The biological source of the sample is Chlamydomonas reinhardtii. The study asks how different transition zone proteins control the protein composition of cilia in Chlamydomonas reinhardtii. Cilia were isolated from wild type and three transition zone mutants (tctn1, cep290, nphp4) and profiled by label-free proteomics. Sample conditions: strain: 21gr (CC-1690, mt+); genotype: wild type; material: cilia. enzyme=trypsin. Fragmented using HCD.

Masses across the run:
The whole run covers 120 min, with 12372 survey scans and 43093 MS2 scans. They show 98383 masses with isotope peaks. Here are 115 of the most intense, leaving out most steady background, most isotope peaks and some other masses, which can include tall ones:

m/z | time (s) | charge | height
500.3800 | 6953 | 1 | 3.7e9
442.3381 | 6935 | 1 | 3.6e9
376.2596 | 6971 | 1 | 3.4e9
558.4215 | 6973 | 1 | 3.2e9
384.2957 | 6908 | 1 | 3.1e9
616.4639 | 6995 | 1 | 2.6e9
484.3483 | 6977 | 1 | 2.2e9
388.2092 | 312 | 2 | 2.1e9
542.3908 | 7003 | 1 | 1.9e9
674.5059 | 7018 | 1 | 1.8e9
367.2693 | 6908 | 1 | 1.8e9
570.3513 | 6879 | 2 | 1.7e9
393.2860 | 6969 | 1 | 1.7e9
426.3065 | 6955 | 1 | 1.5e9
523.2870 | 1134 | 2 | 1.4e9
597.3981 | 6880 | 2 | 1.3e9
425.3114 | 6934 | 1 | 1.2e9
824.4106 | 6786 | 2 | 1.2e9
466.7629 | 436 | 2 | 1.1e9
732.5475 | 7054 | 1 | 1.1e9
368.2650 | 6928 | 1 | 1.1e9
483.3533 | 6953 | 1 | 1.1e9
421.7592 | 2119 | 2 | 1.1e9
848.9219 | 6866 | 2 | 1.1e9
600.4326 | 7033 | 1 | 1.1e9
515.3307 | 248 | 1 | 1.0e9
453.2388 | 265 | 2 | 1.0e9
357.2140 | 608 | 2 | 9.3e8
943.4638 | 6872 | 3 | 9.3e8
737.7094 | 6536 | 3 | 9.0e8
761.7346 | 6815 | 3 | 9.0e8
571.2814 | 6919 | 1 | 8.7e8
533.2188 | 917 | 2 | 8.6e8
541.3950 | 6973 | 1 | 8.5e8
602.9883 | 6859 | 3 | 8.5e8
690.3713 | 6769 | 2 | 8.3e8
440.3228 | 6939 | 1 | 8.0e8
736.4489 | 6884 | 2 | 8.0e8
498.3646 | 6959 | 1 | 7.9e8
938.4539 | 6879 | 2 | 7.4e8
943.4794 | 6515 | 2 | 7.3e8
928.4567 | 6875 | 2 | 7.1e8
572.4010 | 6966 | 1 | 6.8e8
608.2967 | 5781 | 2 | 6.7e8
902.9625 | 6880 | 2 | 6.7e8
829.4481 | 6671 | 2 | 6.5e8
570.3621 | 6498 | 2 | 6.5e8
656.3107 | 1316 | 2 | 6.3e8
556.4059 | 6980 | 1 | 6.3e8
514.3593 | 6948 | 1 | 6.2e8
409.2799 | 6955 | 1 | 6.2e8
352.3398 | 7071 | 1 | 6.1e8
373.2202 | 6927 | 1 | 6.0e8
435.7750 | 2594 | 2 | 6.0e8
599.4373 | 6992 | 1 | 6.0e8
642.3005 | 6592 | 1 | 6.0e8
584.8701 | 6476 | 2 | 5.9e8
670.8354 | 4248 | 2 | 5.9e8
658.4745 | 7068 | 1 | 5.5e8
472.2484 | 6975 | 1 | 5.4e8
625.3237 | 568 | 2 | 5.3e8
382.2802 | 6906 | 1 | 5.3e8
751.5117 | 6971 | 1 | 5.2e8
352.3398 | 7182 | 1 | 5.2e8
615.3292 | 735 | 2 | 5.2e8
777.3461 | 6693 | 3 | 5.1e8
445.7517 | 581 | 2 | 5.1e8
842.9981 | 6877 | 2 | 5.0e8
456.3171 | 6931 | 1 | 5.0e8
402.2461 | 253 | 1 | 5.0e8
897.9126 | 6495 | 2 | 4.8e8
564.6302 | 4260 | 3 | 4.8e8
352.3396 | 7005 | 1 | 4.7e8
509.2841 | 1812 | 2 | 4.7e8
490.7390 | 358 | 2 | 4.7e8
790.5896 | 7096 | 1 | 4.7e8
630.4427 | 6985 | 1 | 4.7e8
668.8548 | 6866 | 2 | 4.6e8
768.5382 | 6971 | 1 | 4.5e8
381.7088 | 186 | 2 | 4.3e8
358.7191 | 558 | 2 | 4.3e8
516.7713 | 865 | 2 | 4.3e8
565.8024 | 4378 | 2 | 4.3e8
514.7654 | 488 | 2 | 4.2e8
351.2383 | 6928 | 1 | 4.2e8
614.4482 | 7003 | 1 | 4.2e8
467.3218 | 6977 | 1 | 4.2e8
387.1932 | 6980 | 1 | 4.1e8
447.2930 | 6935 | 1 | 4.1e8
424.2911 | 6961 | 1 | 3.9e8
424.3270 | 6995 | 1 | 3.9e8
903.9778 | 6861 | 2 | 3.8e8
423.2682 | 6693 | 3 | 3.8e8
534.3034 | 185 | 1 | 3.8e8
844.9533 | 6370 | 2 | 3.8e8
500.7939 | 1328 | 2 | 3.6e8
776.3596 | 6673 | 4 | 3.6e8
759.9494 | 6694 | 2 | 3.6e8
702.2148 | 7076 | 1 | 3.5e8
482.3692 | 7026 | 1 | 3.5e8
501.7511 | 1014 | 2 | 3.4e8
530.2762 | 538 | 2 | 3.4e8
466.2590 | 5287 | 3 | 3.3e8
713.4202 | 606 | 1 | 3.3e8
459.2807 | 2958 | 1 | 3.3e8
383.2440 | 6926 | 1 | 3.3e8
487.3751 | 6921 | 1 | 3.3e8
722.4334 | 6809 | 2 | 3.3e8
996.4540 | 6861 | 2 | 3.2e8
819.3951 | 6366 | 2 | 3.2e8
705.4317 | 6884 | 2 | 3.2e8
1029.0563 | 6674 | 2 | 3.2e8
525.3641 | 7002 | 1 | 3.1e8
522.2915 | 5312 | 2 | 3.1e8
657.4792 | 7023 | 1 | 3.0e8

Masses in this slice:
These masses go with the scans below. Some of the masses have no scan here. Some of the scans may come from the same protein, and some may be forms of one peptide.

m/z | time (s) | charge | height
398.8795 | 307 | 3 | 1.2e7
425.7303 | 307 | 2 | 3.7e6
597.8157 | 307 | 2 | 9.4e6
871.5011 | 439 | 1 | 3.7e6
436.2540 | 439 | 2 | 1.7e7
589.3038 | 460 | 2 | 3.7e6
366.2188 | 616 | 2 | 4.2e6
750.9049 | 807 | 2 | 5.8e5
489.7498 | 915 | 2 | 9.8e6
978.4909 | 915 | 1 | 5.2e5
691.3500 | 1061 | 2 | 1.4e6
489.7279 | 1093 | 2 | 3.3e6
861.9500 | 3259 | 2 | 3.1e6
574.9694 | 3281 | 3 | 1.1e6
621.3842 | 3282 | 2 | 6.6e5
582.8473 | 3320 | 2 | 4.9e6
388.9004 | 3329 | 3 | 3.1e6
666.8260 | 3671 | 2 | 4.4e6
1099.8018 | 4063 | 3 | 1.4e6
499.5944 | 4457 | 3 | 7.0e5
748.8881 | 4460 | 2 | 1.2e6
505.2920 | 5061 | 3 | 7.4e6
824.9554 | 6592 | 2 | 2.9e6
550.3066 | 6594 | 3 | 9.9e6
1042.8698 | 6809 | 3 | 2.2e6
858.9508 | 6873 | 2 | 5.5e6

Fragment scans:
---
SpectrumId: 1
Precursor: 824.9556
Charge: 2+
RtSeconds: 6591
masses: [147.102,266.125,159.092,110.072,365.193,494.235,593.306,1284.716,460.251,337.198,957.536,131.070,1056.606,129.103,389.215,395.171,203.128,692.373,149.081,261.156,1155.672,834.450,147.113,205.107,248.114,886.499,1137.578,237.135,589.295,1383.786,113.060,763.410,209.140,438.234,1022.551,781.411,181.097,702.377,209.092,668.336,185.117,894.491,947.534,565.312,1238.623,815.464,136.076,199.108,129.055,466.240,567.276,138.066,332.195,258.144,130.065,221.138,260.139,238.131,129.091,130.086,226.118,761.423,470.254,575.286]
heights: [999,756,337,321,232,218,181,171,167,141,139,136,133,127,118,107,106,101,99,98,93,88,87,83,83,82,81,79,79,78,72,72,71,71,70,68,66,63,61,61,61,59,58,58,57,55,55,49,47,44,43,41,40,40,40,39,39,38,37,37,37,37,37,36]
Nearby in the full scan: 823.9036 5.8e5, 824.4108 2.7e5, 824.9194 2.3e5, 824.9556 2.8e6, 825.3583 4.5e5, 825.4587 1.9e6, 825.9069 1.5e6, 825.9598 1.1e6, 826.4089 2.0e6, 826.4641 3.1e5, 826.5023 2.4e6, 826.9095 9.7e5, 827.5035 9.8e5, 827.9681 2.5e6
Fragment assignments: 110.072: Imm-H; 129.103: y1-H2O; 130.086: y1-NH3; 147.113: y1; 209.140: HV-CO internal; 237.135: HV internal; 238.131: a3; 248.114: b3-H2O; 261.156: y2; 266.125: b3; 332.195: y3; 337.198: a4; 365.193: b4; 389.215: y4; 460.251: y5; 466.240: a5; 494.235: b5; 565.312: a6; 589.295: y6; 593.306: b6; 692.373: b7; 702.377: y7; 763.410: b8; 815.464: y8; 834.450: b9; 886.499: y9; 947.534: b10; 957.536: y10; 1056.606: y11; 1155.672: y12; 1284.716: y13; 1383.786: y14
Possible identities:
- AGHVEVVAALLEAGANK - 99%
Protein: Uncharacterized protein (CHLRE_11g482001v5, A0A2K3D8S7)
Further peaks fit a co-eluting peptide: EPWTDGALLTEYQK, charge 2, m/z 825.91; its peaks: 438.234: y3; 567.276: y4; 781.411: y6; 894.491: y7; 1022.551: y9; 1137.578: y10; 1238.623: y11

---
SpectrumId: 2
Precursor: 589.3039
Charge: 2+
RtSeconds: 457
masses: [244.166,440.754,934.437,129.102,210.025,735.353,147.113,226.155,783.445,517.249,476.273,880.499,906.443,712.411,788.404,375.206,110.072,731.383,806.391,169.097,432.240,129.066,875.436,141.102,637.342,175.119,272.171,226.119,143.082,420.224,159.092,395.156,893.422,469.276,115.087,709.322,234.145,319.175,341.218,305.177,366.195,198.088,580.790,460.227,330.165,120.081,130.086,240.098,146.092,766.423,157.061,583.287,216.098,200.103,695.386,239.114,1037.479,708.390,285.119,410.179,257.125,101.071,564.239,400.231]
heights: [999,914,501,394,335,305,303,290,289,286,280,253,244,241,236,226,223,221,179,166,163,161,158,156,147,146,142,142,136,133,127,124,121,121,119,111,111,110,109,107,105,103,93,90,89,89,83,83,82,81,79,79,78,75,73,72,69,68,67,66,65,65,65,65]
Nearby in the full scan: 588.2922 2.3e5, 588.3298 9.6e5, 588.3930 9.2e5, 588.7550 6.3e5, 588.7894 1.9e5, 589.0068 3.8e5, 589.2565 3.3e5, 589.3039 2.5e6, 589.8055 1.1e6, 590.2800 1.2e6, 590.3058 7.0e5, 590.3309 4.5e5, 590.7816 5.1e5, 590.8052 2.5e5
Fragment assignments: 101.071: Imm-Q; 129.102: y1-H2O; 130.086: y1-NH3; 141.102: AP-CO internal; 147.113: y1; 169.097: AP internal; 226.119: PQ internal; 226.155: y2-H2O; 244.166: y2; 395.156: b4; 432.240: y8-NH3++; 440.754: y8++; 469.276: y4; 476.273: y9++; 580.790: precursor-NH3++; 637.342: PASRPQ internal; 695.386: y6-NH3; 709.322: b7; 712.411: y6; 766.423: y7-NH3; 783.445: y7; 880.499: y8; 906.443: a9; 934.437: b9
Possible identities:
- [Gln->pyro-Glu]-QDAPASRPQPK - 99%
Protein: Uncharacterized protein (CHLRE_11g482001v5, A0A2K3D8S7)
Further peaks fit a co-eluting peptide: AAGSSAFAGGGGGGR, charge 2, m/z 590.28; its peaks: 143.082: b2; 175.119: y1; 200.103: b3; 460.227: y6; 517.249: y7; 735.353: y9; 806.391: y10; 893.422: y11; 1037.479: y13

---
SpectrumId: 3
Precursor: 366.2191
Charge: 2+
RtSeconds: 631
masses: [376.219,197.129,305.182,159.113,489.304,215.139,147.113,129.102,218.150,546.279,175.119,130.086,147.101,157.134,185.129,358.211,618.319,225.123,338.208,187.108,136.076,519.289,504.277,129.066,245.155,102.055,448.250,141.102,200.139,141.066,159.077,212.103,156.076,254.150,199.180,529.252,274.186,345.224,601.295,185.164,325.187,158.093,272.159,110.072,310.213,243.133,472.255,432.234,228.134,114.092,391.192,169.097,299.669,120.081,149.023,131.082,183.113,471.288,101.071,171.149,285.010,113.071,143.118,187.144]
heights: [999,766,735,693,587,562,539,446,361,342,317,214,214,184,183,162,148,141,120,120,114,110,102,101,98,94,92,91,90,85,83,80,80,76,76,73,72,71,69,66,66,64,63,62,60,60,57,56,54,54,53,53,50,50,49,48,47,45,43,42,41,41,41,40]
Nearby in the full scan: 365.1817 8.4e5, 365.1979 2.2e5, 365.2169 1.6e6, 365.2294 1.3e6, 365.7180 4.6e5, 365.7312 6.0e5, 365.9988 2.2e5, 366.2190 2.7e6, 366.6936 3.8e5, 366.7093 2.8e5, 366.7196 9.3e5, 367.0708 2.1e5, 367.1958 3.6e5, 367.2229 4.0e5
Fragment assignments: 102.055: a1; 129.102: y1-H2O; 130.086: y1-NH3; 131.082: AS-CO internal; 141.066: AS-H2O internal; 147.113: y1; 157.134: LA-CO internal; 159.077: AS internal; 185.129: LA internal; 200.139: y2-H2O; 215.139: a2; 218.150: y2; 225.123: b2-H2O; 243.133: b2; 245.155: y5++; 254.150: LAS-H2O internal; 272.159: LAS internal; 305.182: y3; 338.208: b3-H2O; 358.211: y4-H2O; 376.219: y4; 471.288: y5-H2O; 489.304: y5
Possible identities:
- ELLASAK - 98%
Protein: Uncharacterized protein (CHLRE_11g482001v5, A0A2K3D8S7)

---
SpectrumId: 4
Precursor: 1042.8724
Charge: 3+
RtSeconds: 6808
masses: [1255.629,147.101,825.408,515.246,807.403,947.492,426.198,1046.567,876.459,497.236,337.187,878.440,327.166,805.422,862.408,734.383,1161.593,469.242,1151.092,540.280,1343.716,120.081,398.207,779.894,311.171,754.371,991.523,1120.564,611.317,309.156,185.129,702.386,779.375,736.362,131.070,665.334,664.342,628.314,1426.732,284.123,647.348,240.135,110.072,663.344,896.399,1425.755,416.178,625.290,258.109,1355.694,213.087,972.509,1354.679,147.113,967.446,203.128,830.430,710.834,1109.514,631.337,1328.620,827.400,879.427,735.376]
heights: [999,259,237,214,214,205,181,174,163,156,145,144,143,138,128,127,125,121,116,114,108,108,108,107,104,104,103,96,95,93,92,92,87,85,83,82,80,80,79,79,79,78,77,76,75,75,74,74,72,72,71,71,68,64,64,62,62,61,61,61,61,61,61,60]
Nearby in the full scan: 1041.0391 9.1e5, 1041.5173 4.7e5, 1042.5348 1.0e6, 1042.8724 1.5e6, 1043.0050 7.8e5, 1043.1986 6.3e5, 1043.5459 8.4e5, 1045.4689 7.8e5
Fragment assignments: 147.113: y1; 213.087: PD internal; 240.135: APA internal; 258.109: DAA internal; 284.123: PDA internal; 309.156: PTQ-H2O internal; 311.171: APAA internal; 327.166: PTQ internal; 337.187: AAPP internal; 426.198: b5-H2O; 469.242: PTQAA internal; 497.236: b6-H2O; 515.246: b6; 540.280: PTQAAA internal; 628.314: y14++; 631.337: y7; 665.334: b8-H2O; 702.386: y8; 736.362: b9-H2O; 754.371: b9; 807.403: b10-H2O; 825.408: b10; 830.430: y9; 947.492: y33+++; 972.509: y11; 1151.092: y26++; 1161.593: b14; 1255.629: y14; 1354.679: y15; 1355.694: y15 13C; 1425.755: y16
Possible identities:
- EVGASAPAAAPPAAPTQAAAAVPDAAAQAAAEAAAK selected as M+1 - 90%
Protein: Uncharacterized protein (CHLRE_11g482001v5, A0A2K3D8S7)

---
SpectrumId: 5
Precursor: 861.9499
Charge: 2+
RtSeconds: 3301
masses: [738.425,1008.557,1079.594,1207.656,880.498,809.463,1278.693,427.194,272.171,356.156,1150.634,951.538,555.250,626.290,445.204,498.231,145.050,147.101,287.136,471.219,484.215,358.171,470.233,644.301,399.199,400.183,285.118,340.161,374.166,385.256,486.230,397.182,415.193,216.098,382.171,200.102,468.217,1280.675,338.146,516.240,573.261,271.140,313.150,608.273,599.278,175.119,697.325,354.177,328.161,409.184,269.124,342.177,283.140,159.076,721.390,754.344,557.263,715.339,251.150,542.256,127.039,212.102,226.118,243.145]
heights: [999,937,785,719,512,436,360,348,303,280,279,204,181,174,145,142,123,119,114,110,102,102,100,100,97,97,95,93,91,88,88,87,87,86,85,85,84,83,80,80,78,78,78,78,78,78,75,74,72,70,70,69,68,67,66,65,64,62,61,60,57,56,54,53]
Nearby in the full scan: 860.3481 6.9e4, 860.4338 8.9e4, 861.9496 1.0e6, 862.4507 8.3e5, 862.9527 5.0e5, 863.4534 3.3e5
Fragment assignments: 159.076: b2; 175.119: y1; 200.102: GAA internal; 212.102: b3-H2O; 216.098: ASG internal; 226.118: APG internal; 271.140: AAGA internal; 272.171: y2; 283.140: APGG internal; 287.136: ASGA internal; 354.177: PGGAA internal; 356.156: b5-H2O; 374.166: b5; 385.256: y3; 427.194: b6-H2O; 445.204: b6; 498.231: b7-H2O; 516.240: b7; 555.250: b8-H2O; 573.261: b8; 626.290: b9-H2O; 644.301: b9; 697.325: b10-H2O; 715.339: b10; 738.425: y8; 754.344: b11-H2O; 809.463: y9; 880.498: y10; 951.538: y11; 1008.557: y12; 1079.594: y13; 1150.634: y14; 1207.656: y15; 1278.693: y16
Possible identities:
- ASASGAAGAAGAAAPGGAALPR - 98%
Protein: Uncharacterized protein (CHLRE_11g482001v5, A0A2K3D8S7)

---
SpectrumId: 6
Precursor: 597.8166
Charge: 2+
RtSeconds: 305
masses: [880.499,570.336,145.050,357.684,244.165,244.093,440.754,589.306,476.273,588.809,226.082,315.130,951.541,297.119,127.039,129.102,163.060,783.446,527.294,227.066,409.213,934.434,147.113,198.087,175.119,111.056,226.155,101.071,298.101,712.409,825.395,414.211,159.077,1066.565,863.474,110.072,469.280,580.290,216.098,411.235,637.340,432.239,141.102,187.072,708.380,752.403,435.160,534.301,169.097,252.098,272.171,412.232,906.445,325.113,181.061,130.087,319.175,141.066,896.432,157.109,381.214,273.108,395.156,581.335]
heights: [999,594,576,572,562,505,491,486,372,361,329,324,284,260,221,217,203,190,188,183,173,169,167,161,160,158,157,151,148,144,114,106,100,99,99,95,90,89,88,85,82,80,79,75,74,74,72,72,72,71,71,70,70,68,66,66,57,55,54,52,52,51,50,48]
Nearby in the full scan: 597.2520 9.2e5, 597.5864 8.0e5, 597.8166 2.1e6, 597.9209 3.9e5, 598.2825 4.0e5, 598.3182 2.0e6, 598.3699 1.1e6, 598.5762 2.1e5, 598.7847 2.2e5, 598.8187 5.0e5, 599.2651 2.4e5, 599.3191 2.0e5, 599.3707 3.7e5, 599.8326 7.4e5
Compared with scan 2, this peptide measures about 17.03 Da heavier. The peaks in common include scan 2's y1, y2, y4, y6, y7, y8, y8++ and y9++.
Fragment assignments: 101.071: a1; 129.102: y1-H2O; 130.087: y1-NH3; 141.066: AS-H2O internal; 141.102: AP-CO internal; 147.113: y1; 159.077: AS internal; 169.097: AP internal; 187.072: DA internal; 216.098: a2; 226.082: b2-H2O; 226.155: y2-H2O; 227.066: b2-NH3; 244.093: b2; 244.165: y2; 297.119: b3-H2O; 298.101: b3-NH3; 315.130: b3; 395.156: b4-NH3; 412.232: PASR internal; 432.239: y8-NH3++; 440.754: y8++; 469.280: y4; 476.273: y9++; 588.809: precursor-H2O++; 589.306: precursor-NH3++; 637.340: PASRPQ internal; 712.409: y6; 783.446: y7; 863.474: y8-NH3; 880.499: y8; 934.434: b9-NH3; 951.541: y9; 1066.565: y10
Possible identities:
- QDAPASRPQPK - 99%
Protein: Uncharacterized protein (CHLRE_11g482001v5, A0A2K3D8S7)

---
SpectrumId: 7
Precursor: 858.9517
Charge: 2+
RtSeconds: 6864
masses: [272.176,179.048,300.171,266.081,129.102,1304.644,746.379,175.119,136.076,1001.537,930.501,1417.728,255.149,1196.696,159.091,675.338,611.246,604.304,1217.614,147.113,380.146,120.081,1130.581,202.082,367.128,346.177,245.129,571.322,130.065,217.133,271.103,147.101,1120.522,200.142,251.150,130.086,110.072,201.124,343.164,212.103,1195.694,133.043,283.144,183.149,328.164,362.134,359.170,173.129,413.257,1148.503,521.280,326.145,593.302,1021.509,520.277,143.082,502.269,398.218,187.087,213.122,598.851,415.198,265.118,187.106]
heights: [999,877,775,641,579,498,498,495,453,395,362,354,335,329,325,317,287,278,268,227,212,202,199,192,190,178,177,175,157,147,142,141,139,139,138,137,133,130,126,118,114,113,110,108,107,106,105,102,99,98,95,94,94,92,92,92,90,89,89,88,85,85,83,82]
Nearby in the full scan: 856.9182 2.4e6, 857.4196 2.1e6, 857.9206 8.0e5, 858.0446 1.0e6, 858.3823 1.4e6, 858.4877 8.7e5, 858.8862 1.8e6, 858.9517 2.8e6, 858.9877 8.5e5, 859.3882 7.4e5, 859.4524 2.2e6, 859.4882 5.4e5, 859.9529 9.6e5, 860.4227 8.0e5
Fragment assignments: 159.091: Imm-W; 175.119: y1; 272.176: a2; 300.171: b2; 413.257: b3; 604.304: y6; 675.338: y7; 746.379: y8; 930.501: y10; 1001.537: y11; 1130.581: y12; 1217.614: y13; 1304.644: y14; 1417.728: y15
Possible identities:
- WLLSSEAALAAGASVDR - 99%
Protein: Uncharacterized protein (CHLRE_11g482001v5, A0A2K3D8S7)

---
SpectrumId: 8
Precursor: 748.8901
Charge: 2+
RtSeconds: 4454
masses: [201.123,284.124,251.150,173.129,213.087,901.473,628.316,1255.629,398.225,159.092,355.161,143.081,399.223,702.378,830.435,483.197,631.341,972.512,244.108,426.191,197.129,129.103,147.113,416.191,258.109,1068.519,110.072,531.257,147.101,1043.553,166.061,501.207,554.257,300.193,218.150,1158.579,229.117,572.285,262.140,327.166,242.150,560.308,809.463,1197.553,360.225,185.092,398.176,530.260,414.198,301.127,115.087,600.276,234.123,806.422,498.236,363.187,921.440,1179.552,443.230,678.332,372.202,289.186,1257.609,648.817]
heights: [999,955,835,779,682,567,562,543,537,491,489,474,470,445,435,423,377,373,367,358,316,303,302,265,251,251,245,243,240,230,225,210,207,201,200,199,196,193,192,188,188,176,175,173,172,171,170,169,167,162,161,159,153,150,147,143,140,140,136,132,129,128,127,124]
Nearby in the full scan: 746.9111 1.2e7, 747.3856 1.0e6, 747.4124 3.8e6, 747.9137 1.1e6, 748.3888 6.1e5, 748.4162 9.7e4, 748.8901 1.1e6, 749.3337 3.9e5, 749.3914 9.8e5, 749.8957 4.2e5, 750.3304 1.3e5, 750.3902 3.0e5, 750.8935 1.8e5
Fragment assignments: 115.087: a2; 129.103: y1-H2O; 143.081: b2; 147.113: y1; 201.123: y2-NH3; 218.150: y2; 242.150: b3; 258.109: DAA internal; 284.124: PDA internal; 289.186: y3; 355.161: PDAA internal; 360.225: y4; 554.257: PDAAAQ internal; 560.308: y6; 628.316: y14++; 631.341: y7; 702.378: y8; 830.435: y9; 901.473: y10; 972.512: y11; 1043.553: y12; 1158.579: y13; 1255.629: y14
Possible identities:
- AAVPDAAAQAAAEAAAK - 99%
Protein: Uncharacterized protein (CHLRE_11g482001v5, A0A2K3D8S7)

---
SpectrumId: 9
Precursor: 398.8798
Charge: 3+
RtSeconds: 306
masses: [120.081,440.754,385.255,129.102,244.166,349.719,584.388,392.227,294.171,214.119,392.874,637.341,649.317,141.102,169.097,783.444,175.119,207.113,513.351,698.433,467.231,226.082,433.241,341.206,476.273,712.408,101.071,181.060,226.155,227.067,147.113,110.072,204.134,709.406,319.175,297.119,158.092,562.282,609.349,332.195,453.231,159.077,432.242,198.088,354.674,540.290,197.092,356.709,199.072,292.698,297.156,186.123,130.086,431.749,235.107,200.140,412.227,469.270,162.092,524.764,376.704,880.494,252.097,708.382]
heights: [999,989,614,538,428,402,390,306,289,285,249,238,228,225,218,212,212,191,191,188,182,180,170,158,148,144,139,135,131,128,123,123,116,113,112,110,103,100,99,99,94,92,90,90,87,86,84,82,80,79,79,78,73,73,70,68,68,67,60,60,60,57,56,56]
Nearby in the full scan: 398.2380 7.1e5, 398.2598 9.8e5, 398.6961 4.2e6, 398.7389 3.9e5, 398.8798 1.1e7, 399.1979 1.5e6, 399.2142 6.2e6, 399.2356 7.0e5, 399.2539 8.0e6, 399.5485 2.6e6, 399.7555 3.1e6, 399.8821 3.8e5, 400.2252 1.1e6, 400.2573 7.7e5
The same neutral mass as scan 6, in a different charge state and at about the same time. The peaks in common include that scan's y1, y2, y4, y6, y7, y8, y8++ and y9++.
Fragment assignments: 101.071: a1; 129.102: y1-H2O; 130.086: y1-NH3; 147.113: y1; 226.082: b2-H2O; 226.155: y2-H2O; 227.067: b2-NH3; 244.166: y2; 294.171: y8+++; 297.119: b3-H2O; 354.674: b7-H2O++; 356.709: y6++; 392.227: y7++; 392.874: precursor-H2O+++; 412.227: PASR internal; 431.749: y8-H2O++; 432.242: y8-NH3++; 440.754: y8++; 467.231: b9-H2O++; 469.270: y4; 476.273: y9++; 524.764: b10++; 637.341: PASRPQ internal; 712.408: y6; 783.444: y7; 880.494: y8
Possible identities:
- QDAPASRPQPK - 99%
Protein: Uncharacterized protein (CHLRE_11g482001v5, A0A2K3D8S7)

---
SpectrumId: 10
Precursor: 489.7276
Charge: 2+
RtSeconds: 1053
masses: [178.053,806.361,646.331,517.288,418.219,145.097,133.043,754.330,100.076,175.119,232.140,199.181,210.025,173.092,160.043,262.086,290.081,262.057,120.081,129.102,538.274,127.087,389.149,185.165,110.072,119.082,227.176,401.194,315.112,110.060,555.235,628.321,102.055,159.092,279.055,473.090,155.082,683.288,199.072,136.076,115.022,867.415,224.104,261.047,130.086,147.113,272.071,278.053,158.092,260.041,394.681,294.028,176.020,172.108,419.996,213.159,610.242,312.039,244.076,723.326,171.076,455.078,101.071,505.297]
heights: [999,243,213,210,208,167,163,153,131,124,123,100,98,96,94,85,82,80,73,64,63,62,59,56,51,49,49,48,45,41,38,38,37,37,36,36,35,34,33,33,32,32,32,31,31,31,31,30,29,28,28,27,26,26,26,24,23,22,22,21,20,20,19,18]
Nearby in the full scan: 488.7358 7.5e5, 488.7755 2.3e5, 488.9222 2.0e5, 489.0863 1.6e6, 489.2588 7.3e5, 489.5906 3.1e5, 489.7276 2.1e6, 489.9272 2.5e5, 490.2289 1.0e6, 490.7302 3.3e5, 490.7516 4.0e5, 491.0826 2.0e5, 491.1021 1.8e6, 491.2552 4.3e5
Fragment assignments: 102.055: Imm-E; 133.043: Imm-C(cam); 145.097: a2; 155.082: b2-H2O; 158.092: y1-NH3; 159.092: Imm-W; 173.092: b2; 175.119: y1; 232.140: y2; 315.112: b3-H2O; 389.149: C[Carbamidomethyl]EV internal; 394.681: y6-H2O++; 401.194: y3-NH3; 418.219: y3; 517.288: y4; 628.321: y5-H2O; 646.331: y5; 806.361: y6
Possible identities:
- ATC[Carbamidomethyl]EVWGR - 99%
Protein: Uncharacterized protein (CHLRE_11g482001v5, A0A2K3D8S7)

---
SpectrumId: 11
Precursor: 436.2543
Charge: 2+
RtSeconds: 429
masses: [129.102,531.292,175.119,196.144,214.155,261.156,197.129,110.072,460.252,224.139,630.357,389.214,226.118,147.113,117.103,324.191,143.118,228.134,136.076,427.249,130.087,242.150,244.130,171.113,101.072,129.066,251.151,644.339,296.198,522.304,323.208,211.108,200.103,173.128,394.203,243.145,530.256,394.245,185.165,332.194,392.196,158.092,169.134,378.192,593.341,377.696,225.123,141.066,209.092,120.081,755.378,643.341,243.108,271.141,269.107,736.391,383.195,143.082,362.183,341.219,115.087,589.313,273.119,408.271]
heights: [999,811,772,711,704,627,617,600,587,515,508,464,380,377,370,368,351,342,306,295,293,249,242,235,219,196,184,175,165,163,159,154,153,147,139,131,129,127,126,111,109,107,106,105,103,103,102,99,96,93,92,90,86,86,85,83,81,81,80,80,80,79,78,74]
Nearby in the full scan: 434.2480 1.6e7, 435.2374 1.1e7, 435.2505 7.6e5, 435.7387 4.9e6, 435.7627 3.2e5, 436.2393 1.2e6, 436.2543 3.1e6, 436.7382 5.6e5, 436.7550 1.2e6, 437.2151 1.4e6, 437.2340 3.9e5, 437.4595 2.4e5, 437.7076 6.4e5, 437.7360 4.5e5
Fragment assignments: 101.072: a1; 115.087: AA-CO internal; 129.066: AG internal; 129.102: y1-H2O; 130.087: y1-NH3; 143.082: AA internal; 143.118: VA-CO internal; 147.113: y1; 171.113: VA internal; 200.103: AAG internal; 214.155: a2; 224.139: b2-H2O; 225.123: b2-NH3; 242.150: b2; 243.108: GAN internal; 243.145: y2-H2O; 244.130: y2-NH3; 261.156: y2; 271.141: AAGA internal; 323.208: b3-H2O; 324.191: b3-NH3; 332.194: y3; 341.219: b3; 389.214: y4; 394.245: b4-H2O; 427.249: precursor-H2O++; 460.252: y5; 522.304: b6-H2O; 531.292: y6; 593.341: b7-H2O; 630.357: y7
Possible identities:
- QLVAAGANK - 99%
Protein: Uncharacterized protein (CHLRE_11g482001v5, A0A2K3D8S7)

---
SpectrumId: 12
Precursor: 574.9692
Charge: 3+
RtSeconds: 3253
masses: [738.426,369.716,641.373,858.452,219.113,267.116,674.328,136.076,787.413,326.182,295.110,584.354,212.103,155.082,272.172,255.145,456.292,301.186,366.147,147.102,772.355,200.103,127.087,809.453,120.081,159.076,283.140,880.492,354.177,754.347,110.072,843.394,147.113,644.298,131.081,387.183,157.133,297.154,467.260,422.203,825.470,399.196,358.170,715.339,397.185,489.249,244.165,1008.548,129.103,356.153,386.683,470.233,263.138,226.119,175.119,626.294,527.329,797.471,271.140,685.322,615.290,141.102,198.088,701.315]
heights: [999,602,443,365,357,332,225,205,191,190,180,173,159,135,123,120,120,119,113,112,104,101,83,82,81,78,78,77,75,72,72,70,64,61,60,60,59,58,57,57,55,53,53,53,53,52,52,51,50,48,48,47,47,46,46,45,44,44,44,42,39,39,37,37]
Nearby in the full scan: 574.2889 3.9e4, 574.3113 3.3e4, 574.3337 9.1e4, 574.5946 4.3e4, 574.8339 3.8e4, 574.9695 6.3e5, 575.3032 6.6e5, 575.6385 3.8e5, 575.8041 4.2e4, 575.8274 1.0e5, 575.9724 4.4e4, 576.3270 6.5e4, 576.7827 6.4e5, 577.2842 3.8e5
The same neutral mass as scan 5, at another charge. Recurring here: scan 5's b9, b10, y1, y2, y8, y9, y10 and y12.
Fragment assignments: 127.087: PG-CO internal; 131.081: a2; 155.082: PG internal; 159.076: b2; 175.119: y1; 200.103: GAA internal; 212.103: b3-H2O; 226.119: APG internal; 255.145: y2-NH3; 271.140: AAGA internal; 272.172: y2; 283.140: APGG internal; 297.154: AAPG internal; 354.177: PGGAA internal; 356.153: b5-H2O; 369.716: y8++; 456.292: y4; 467.260: PGGAAL internal; 527.329: y5; 584.354: y6; 626.294: b9-H2O; 641.373: y7; 644.298: b9; 715.339: b10; 738.426: y8; 754.347: b11-H2O; 772.355: b11; 809.453: y9; 843.394: b12; 880.492: y10; 1008.548: y12
Possible identities:
- ASASGAAGAAGAAAPGGAALPR - 99%
Protein: Uncharacterized protein (CHLRE_11g482001v5, A0A2K3D8S7)

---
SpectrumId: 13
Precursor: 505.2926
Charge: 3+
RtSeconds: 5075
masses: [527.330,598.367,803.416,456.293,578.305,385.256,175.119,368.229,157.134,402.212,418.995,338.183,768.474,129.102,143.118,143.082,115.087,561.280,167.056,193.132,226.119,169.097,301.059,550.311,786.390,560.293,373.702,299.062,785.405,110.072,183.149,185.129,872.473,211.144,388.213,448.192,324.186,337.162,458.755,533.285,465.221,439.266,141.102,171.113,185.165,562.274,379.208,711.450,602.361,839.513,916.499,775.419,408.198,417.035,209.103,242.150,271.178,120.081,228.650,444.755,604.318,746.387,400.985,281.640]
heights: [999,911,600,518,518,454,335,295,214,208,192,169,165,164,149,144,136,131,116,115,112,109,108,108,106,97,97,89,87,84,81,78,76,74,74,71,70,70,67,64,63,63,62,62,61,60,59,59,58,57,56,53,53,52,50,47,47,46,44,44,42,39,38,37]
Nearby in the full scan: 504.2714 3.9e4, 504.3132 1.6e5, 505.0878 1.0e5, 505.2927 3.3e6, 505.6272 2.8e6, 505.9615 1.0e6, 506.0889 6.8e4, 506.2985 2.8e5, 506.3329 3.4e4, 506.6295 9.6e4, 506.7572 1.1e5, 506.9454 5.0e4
Fragment assignments: 110.072: Imm-H; 115.087: AA-CO internal; 141.102: PA-CO internal; 143.082: AA internal; 143.118: GL-CO internal; 157.134: LA-CO internal; 169.097: PA internal; 171.113: GL internal; 175.119: y1; 183.149: LP-CO internal; 185.129: LA internal; 193.132: y3++; 209.103: AH internal; 211.144: LP internal; 226.119: PAG internal; 228.650: y4++; 242.150: AGL internal; 271.178: y2-NH3; 337.162: b3; 338.183: b7++; 368.229: y3-NH3; 373.702: b8++; 379.208: HAGL internal; 385.256: y3; 402.212: b9++; 408.198: b4; 439.266: y4-NH3; 448.192: b5-NH3; 456.293: y4; 458.755: b10++; 465.221: b5; 527.330: y5; 550.311: a6; 560.293: b6-H2O; 561.280: b6-NH3; 578.305: b6; 598.367: y6; 711.450: y7; 768.474: y8; 775.419: a9; 785.405: b9-H2O; 786.390: b9-NH3; 803.416: b9; 839.513: y9; 916.499: b10
Possible identities:
- QAHAGLPAGLAAAPLR - 99%
Protein: Uncharacterized protein (CHLRE_11g482001v5, A0A2K3D8S7)

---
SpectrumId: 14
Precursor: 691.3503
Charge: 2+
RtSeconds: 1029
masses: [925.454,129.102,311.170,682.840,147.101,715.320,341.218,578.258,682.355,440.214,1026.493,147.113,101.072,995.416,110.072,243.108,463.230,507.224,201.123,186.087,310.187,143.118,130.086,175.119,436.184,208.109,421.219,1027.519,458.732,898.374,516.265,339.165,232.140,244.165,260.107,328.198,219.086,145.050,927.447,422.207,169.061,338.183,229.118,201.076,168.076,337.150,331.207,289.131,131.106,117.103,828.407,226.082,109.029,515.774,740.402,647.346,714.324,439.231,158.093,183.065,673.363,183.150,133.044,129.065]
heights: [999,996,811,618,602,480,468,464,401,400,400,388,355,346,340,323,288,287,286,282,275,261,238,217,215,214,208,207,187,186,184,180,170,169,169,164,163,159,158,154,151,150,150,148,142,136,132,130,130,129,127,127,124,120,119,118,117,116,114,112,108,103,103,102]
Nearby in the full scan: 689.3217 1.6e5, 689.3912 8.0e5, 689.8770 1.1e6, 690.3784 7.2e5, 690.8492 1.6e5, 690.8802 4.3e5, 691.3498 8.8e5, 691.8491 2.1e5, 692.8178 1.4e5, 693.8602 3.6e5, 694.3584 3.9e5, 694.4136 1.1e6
Fragment assignments: 101.072: a1; 110.072: Imm-H; 129.102: y1-H2O; 130.086: y1-NH3; 133.044: Imm-C(cam); 147.113: y1; 158.093: a2; 168.076: b2-H2O; 169.061: b2-NH3; 186.087: b2; 226.082: b3-NH3; 243.108: b3; 338.183: b4-H2O; 339.165: b4-NH3; 436.184: y3; 439.231: b5-H2O; 440.214: b5-NH3; 463.230: y8++; 507.224: y4; 578.258: y5; 682.840: precursor-NH3++; 715.320: y6; 828.407: y7; 925.454: y8; 1026.493: y9
Possible identities:
- QGGITPLHAAC[Carbamidomethyl]EK - 99%
Protein: Uncharacterized protein (CHLRE_11g482001v5, A0A2K3D8S7)

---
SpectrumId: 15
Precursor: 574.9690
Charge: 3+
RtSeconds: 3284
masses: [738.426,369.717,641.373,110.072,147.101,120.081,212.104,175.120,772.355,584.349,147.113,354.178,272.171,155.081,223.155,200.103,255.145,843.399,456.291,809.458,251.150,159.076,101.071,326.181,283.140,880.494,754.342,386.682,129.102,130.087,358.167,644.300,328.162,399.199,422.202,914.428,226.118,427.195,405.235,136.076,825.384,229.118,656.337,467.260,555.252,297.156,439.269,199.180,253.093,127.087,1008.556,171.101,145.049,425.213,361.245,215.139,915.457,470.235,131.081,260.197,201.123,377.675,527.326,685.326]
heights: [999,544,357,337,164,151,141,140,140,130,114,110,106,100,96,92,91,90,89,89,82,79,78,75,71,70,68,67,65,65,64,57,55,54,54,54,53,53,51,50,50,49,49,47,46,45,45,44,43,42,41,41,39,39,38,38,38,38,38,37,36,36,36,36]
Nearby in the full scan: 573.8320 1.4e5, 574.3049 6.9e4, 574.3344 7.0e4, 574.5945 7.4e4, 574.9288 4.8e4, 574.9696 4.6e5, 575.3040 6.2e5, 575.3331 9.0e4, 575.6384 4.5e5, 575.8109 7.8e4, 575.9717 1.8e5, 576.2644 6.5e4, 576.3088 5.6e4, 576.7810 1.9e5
The same neutral mass as scan 5, at another charge and at about the same time. The peaks in common include that scan's b2, b9, y1, y2, y8, y9, y10 and y12.
Fragment assignments: 127.087: PG-CO internal; 131.081: a2; 155.081: PG internal; 159.076: b2; 175.120: y1; 200.103: GAA internal; 212.104: b3-H2O; 226.118: APG internal; 255.145: y2-NH3; 272.171: y2; 283.140: APGG internal; 297.156: AAPG internal; 354.178: PGGAA internal; 369.717: y8++; 405.235: y9++; 427.195: b6-H2O; 439.269: y4-NH3; 456.291: y4; 467.260: PGGAAL internal; 527.326: y5; 555.252: b8-H2O; 584.349: y6; 641.373: y7; 644.300: b9; 738.426: y8; 754.342: b11-H2O; 772.355: b11; 809.458: y9; 825.384: b12-H2O; 843.399: b12; 880.494: y10; 914.428: b13; 1008.556: y12
Possible identities:
- ASASGAAGAAGAAAPGGAALPR - 99%
Protein: Uncharacterized protein (CHLRE_11g482001v5, A0A2K3D8S7)

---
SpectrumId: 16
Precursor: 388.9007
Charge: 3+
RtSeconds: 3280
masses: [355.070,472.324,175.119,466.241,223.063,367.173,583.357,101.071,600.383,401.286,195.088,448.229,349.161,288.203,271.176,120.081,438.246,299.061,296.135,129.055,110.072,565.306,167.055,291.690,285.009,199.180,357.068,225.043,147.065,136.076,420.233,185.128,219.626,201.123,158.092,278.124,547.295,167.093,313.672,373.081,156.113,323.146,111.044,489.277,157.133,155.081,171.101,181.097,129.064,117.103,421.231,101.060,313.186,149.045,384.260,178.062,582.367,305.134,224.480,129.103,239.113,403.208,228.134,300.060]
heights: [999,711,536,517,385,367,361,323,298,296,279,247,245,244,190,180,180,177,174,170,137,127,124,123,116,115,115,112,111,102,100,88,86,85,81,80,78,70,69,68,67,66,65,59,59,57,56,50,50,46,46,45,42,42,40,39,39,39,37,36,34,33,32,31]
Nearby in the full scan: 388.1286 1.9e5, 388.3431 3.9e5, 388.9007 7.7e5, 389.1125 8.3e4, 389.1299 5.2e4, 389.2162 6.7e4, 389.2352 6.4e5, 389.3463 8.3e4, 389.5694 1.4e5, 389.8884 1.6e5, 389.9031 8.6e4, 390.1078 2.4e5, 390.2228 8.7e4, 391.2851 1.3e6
Fragment assignments: 101.071: Imm-Q; 110.072: Imm-H; 157.133: AL-CO internal; 158.092: y1-NH3; 167.093: a2; 175.119: y1; 185.128: AL internal; 195.088: b2; 228.134: VQ internal; 239.113: HT internal; 271.176: y2-NH3; 278.124: b3-H2O; 288.203: y2; 296.135: b3; 313.186: QAL internal; 349.161: b4-H2O; 367.173: b4; 384.260: y3-NH3; 401.286: y3; 438.246: a5; 448.229: b5-H2O; 466.241: b5; 472.324: y4; 547.295: b6-H2O; 565.306: b6; 583.357: y5-NH3; 600.383: y5
Possible identities:
- GHTAVVQALLR - 99%
Protein: Uncharacterized protein (CHLRE_11g482001v5, A0A2K3D8S7)

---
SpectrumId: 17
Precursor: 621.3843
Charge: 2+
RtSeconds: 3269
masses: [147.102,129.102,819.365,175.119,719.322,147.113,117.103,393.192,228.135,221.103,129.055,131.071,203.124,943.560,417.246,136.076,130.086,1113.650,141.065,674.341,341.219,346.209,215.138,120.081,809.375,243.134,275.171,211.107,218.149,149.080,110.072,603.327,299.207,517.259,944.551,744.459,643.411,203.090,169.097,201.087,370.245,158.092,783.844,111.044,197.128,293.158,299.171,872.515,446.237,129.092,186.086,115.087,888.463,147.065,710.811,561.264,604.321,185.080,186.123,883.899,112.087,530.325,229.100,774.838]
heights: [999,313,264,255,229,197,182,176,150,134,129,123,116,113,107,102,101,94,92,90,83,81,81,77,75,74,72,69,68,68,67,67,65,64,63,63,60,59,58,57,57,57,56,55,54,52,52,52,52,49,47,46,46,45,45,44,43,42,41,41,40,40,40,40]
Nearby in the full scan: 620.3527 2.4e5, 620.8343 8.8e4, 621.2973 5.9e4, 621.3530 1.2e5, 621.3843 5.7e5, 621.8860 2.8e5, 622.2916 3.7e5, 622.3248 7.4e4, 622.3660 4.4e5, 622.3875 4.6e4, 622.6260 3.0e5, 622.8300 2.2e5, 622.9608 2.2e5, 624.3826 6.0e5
Fragment assignments: 129.102: y1-H2O; 130.086: y1-NH3; 147.113: y1; 169.097: b2-NH3; 186.123: b2; 218.149: y2; 275.171: y3; 299.207: b3; 346.209: y4; 370.245: b4; 417.246: y5; 530.325: y6; 643.411: y7; 744.459: y8; 872.515: y9; 943.560: y10; 1113.650: y12
Possible identities:
- KGIAQTLIAAGAK - 99%
Protein: Uncharacterized protein (CHLRE_11g482001v5, A0A2K3D8S7)

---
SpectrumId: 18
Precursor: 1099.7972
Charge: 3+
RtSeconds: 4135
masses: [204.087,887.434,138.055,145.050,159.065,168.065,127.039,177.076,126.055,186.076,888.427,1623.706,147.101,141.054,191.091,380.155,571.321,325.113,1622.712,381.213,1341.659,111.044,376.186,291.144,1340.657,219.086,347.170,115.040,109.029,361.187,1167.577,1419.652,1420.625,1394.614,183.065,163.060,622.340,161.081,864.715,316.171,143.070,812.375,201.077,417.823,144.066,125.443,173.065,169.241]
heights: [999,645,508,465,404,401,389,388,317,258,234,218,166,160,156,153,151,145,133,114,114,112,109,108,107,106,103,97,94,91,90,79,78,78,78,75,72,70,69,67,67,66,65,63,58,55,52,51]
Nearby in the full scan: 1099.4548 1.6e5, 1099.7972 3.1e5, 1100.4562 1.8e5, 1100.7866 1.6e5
Fragment assignments: -
Possible identities: unidentified

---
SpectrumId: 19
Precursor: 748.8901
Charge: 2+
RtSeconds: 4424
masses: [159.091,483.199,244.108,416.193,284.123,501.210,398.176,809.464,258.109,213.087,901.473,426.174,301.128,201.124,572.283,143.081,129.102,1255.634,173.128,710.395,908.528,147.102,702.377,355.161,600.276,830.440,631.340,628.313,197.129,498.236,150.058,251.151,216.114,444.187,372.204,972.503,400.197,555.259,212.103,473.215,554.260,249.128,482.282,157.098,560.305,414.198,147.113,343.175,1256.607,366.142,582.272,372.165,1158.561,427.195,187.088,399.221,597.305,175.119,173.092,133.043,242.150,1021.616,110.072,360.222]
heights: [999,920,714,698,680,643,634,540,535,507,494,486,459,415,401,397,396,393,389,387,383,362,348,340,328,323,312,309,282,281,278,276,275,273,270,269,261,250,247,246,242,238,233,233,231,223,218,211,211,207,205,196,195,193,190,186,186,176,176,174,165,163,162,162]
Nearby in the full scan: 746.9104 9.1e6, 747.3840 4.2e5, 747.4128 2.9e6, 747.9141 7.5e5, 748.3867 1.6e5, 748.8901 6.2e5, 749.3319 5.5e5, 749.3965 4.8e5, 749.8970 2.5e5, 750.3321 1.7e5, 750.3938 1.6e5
The same precursor as scan 8. Shared peaks include scan 8's y7, y8, y9, y10, y11, y13, y14 and y14++.
Fragment assignments: 129.102: y1-H2O; 143.081: b2; 147.113: y1; 201.124: y2-NH3; 242.150: b3; 258.109: DAA internal; 284.123: PDA internal; 343.175: y8-NH3++; 355.161: PDAA internal; 360.222: y4; 554.260: PDAAAQ internal; 560.305: y6; 628.313: y14++; 631.340: y7; 702.377: y8; 830.440: y9; 901.473: y10; 972.503: y11; 1158.561: y13; 1255.634: y14
Possible identities:
- AAVPDAAAQAAAEAAAK - 99%
Protein: Uncharacterized protein (CHLRE_11g482001v5, A0A2K3D8S7)

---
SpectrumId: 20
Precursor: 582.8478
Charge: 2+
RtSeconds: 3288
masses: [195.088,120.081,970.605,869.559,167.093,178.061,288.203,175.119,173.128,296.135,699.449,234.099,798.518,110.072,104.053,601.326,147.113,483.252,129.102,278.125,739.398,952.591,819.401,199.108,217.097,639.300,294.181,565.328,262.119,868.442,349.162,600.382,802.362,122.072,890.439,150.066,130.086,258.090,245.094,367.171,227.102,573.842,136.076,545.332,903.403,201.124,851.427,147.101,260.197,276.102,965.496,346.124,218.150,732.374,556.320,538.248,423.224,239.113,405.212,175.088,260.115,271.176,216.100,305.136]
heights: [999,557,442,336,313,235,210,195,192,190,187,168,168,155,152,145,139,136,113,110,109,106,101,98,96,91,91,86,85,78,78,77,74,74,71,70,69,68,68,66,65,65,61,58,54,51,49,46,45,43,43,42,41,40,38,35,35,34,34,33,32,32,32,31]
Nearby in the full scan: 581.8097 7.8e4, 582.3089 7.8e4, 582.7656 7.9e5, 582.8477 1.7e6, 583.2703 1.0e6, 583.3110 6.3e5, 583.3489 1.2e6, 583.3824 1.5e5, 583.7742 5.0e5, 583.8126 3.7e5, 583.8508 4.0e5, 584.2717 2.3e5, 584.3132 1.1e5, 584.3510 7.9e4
Same neutral mass as scan 16, at another charge and at about the same time. Recurring here: scan 16's b2, b3, b4, y1, y2 and y5.
Fragment assignments: 110.072: Imm-H; 167.093: a2; 175.119: y1; 195.088: b2; 239.113: HT internal; 271.176: y2-NH3; 278.125: b3-H2O; 288.203: y2; 296.135: b3; 349.162: b4-H2O; 367.171: b4; 545.332: y10-H2O++; 573.842: precursor-H2O++; 600.382: y5; 699.449: y6; 798.518: y7; 869.559: y8; 952.591: y9-H2O; 970.605: y9
Possible identities:
- GHTAVVQALLR - 99%
Protein: Uncharacterized protein (CHLRE_11g482001v5, A0A2K3D8S7)

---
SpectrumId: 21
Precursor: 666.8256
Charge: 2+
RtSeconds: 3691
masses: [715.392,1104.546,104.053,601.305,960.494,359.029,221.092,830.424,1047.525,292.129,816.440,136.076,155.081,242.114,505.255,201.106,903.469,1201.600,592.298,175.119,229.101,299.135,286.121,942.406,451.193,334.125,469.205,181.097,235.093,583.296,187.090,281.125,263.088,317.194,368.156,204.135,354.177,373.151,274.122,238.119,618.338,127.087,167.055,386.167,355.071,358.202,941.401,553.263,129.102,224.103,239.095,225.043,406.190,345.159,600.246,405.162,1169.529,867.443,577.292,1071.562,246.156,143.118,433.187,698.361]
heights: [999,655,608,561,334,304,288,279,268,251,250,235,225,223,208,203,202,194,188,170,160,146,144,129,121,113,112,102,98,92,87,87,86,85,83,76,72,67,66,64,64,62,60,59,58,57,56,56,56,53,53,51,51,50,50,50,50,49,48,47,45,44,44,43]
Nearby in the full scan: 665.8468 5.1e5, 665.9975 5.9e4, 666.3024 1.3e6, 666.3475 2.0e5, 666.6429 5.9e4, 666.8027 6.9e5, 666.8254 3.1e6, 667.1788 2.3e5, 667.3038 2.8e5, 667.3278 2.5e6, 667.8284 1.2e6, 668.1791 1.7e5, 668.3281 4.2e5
Fragment assignments: 104.053: Imm-M; 127.087: PG-CO internal; 155.081: PG internal; 175.119: y1; 201.106: a2; 224.103: PGS-H2O internal; 229.101: b2; 242.114: PGS internal; 246.156: y2; 274.122: MAA internal; 286.121: b3; 299.135: PGSG internal; 317.194: y3; 345.159: a4; 358.202: y7++; 373.151: b4; 386.167: PGSGS internal; 505.255: y5; 592.298: y13-H2O++; 600.246: b7-H2O; 601.305: y13++; 618.338: y6; 698.361: y7-NH3; 715.392: y7; 816.440: y8; 903.469: y9; 960.494: y10; 1047.525: y11; 1104.546: y12; 1201.600: y13
Possible identities:
- MPGSGSTPLGMAAR - 99%
Protein: Uncharacterized protein (CHLRE_11g482001v5, A0A2K3D8S7)
Further peaks fit a co-eluting peptide: MMAAVPQSELEK, charge 2, m/z 667.33; its peaks: 263.088: b2; 334.125: b3; 405.162: b4; 830.424: y7; 1071.562: y10

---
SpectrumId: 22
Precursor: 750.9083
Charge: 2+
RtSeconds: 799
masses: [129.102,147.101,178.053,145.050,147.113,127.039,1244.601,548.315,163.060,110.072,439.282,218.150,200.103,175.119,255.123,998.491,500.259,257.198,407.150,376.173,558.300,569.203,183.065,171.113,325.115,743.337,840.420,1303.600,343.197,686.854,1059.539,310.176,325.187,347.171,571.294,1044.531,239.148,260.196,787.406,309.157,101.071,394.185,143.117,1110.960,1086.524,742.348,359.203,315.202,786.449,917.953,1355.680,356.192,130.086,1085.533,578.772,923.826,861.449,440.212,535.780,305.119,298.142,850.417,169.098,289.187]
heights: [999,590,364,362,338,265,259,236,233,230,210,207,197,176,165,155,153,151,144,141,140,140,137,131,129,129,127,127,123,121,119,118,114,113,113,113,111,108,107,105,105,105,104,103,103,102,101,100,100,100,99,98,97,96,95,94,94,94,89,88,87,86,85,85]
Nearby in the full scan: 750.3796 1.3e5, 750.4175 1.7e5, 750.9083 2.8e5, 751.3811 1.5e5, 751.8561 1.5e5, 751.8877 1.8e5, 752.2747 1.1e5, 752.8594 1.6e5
Fragment assignments: 129.102: y1-H2O; 130.086: y1-NH3; 147.113: y1; 218.150: y2; 257.198: b2; 289.187: y3; 343.197: y4-NH3; 500.259: b10++; 535.780: b11++; 571.294: b12++; 578.772: y13-NH3++; 686.854: y15++; 786.449: y10; 840.420: b8-NH3; 1044.531: y12; 1244.601: y14; 1355.680: y15-NH3
Possible identities:
- KKAEEEAAAAAAAAAK - 99%
Protein: Uncharacterized protein (CHLRE_11g482001v5, A0A2K3D8S7)

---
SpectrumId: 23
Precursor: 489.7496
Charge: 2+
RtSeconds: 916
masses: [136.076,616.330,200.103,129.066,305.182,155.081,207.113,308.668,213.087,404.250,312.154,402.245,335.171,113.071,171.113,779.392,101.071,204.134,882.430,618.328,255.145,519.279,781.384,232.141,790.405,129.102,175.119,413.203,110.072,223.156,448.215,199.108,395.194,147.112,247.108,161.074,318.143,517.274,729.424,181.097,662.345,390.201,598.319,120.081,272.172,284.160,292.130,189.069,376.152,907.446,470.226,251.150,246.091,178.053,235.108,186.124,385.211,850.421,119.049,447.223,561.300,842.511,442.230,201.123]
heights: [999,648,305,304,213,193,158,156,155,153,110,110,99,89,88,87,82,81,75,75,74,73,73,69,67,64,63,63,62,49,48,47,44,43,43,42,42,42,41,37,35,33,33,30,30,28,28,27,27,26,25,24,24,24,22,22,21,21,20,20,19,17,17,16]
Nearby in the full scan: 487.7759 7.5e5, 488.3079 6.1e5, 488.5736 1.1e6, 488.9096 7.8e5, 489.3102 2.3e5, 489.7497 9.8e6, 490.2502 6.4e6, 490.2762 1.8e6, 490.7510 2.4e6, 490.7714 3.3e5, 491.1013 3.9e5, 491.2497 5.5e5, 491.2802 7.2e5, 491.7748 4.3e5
Fragment assignments: 101.071: a2; 129.066: b2; 129.102: y1-H2O; 136.076: Imm-Y; 147.112: y1; 186.124: y2-H2O; 200.103: b3; 201.123: VT internal; 204.134: y2; 207.113: AY-CO internal; 213.087: PD internal; 235.108: AY internal; 292.130: GAY internal; 305.182: y3; 308.668: y6++; 312.154: PDV internal; 376.152: YPD internal; 390.201: y7++; 404.250: y4; 413.203: PDVT internal; 470.226: PDVTG internal; 519.279: y5; 598.319: y6-H2O; 616.330: y6; 779.392: y7; 907.446: y9
Possible identities:
- AGAYPDVTGK - 99%
Protein: Uncharacterized protein (CHLRE_11g482001v5, A0A2K3D8S7)
Further peaks fit a co-eluting peptide: GMGATLTDGR, charge 2, m/z 489.73; its peaks: 175.119: y1; 189.069: b2; 232.141: y2; 246.091: b3; 448.215: y4; 561.300: y5; 662.345: y6; 790.405: y8

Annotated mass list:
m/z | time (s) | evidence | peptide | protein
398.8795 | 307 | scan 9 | QDAPASRPQPK | Uncharacterized protein (A0A2K3D8S7)
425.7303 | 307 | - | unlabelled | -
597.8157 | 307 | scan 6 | QDAPASRPQPK | Uncharacterized protein (A0A2K3D8S7)
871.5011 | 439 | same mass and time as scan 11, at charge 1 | QLVAAGANK | Uncharacterized protein (A0A2K3D8S7)
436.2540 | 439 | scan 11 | QLVAAGANK | Uncharacterized protein (A0A2K3D8S7)
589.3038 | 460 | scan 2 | [Gln->pyro-Glu]-QDAPASRPQPK | Uncharacterized protein (A0A2K3D8S7)
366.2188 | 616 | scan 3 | ELLASAK | Uncharacterized protein (A0A2K3D8S7)
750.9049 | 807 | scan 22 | KKAEEEAAAAAAAAAK | Uncharacterized protein (A0A2K3D8S7)
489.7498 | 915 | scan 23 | AGAYPDVTGK | Uncharacterized protein (A0A2K3D8S7)
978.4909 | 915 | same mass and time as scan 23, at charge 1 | AGAYPDVTGK | Uncharacterized protein (A0A2K3D8S7)
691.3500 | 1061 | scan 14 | QGGITPLHAAC[Carbamidomethyl]EK | Uncharacterized protein (A0A2K3D8S7)
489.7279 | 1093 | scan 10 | ATC[Carbamidomethyl]EVWGR | Uncharacterized protein (A0A2K3D8S7)
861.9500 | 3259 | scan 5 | ASASGAAGAAGAAAPGGAALPR | Uncharacterized protein (A0A2K3D8S7)
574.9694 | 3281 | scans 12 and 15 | ASASGAAGAAGAAAPGGAALPR | Uncharacterized protein (A0A2K3D8S7)
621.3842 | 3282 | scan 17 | KGIAQTLIAAGAK | Uncharacterized protein (A0A2K3D8S7)
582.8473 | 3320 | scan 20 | GHTAVVQALLR | Uncharacterized protein (A0A2K3D8S7)
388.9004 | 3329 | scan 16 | GHTAVVQALLR | Uncharacterized protein (A0A2K3D8S7)
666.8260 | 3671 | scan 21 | MPGSGSTPLGMAAR | Uncharacterized protein (A0A2K3D8S7)
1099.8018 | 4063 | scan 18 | unlabelled | -
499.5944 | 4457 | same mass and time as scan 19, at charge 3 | AAVPDAAAQAAAEAAAK | Uncharacterized protein (A0A2K3D8S7)
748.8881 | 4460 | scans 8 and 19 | AAVPDAAAQAAAEAAAK | Uncharacterized protein (A0A2K3D8S7)
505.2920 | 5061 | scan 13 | QAHAGLPAGLAAAPLR | Uncharacterized protein (A0A2K3D8S7)
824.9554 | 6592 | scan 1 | AGHVEVVAALLEAGANK | Uncharacterized protein (A0A2K3D8S7)
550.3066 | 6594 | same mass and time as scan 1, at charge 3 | AGHVEVVAALLEAGANK | Uncharacterized protein (A0A2K3D8S7)
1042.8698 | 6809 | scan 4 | EVGASAPAAAPPAAPTQAAAAVPDAAAQAAAEAAAK selected as M+1 | Uncharacterized protein (A0A2K3D8S7)
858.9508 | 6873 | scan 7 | WLLSSEAALAAGASVDR | Uncharacterized protein (A0A2K3D8S7)

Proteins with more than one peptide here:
- Scans 1, 2, 3, 4, 5, 6, 7, 8, 9, 10, 11, 12, 13, 14, 15, 16, 17, 19, 20, 21, 22 and 23: 16 peptides of Uncharacterized protein (CHLRE_11g482001v5, A0A2K3D8S7). These scans cover residues 33-79, 108-123, 299-314, 350-357, 452-480, 735-744, 790-800, 810-822, 863-879, 915-928, 962-978, 1003-1011 and 1064-1076 of its 1101 residues.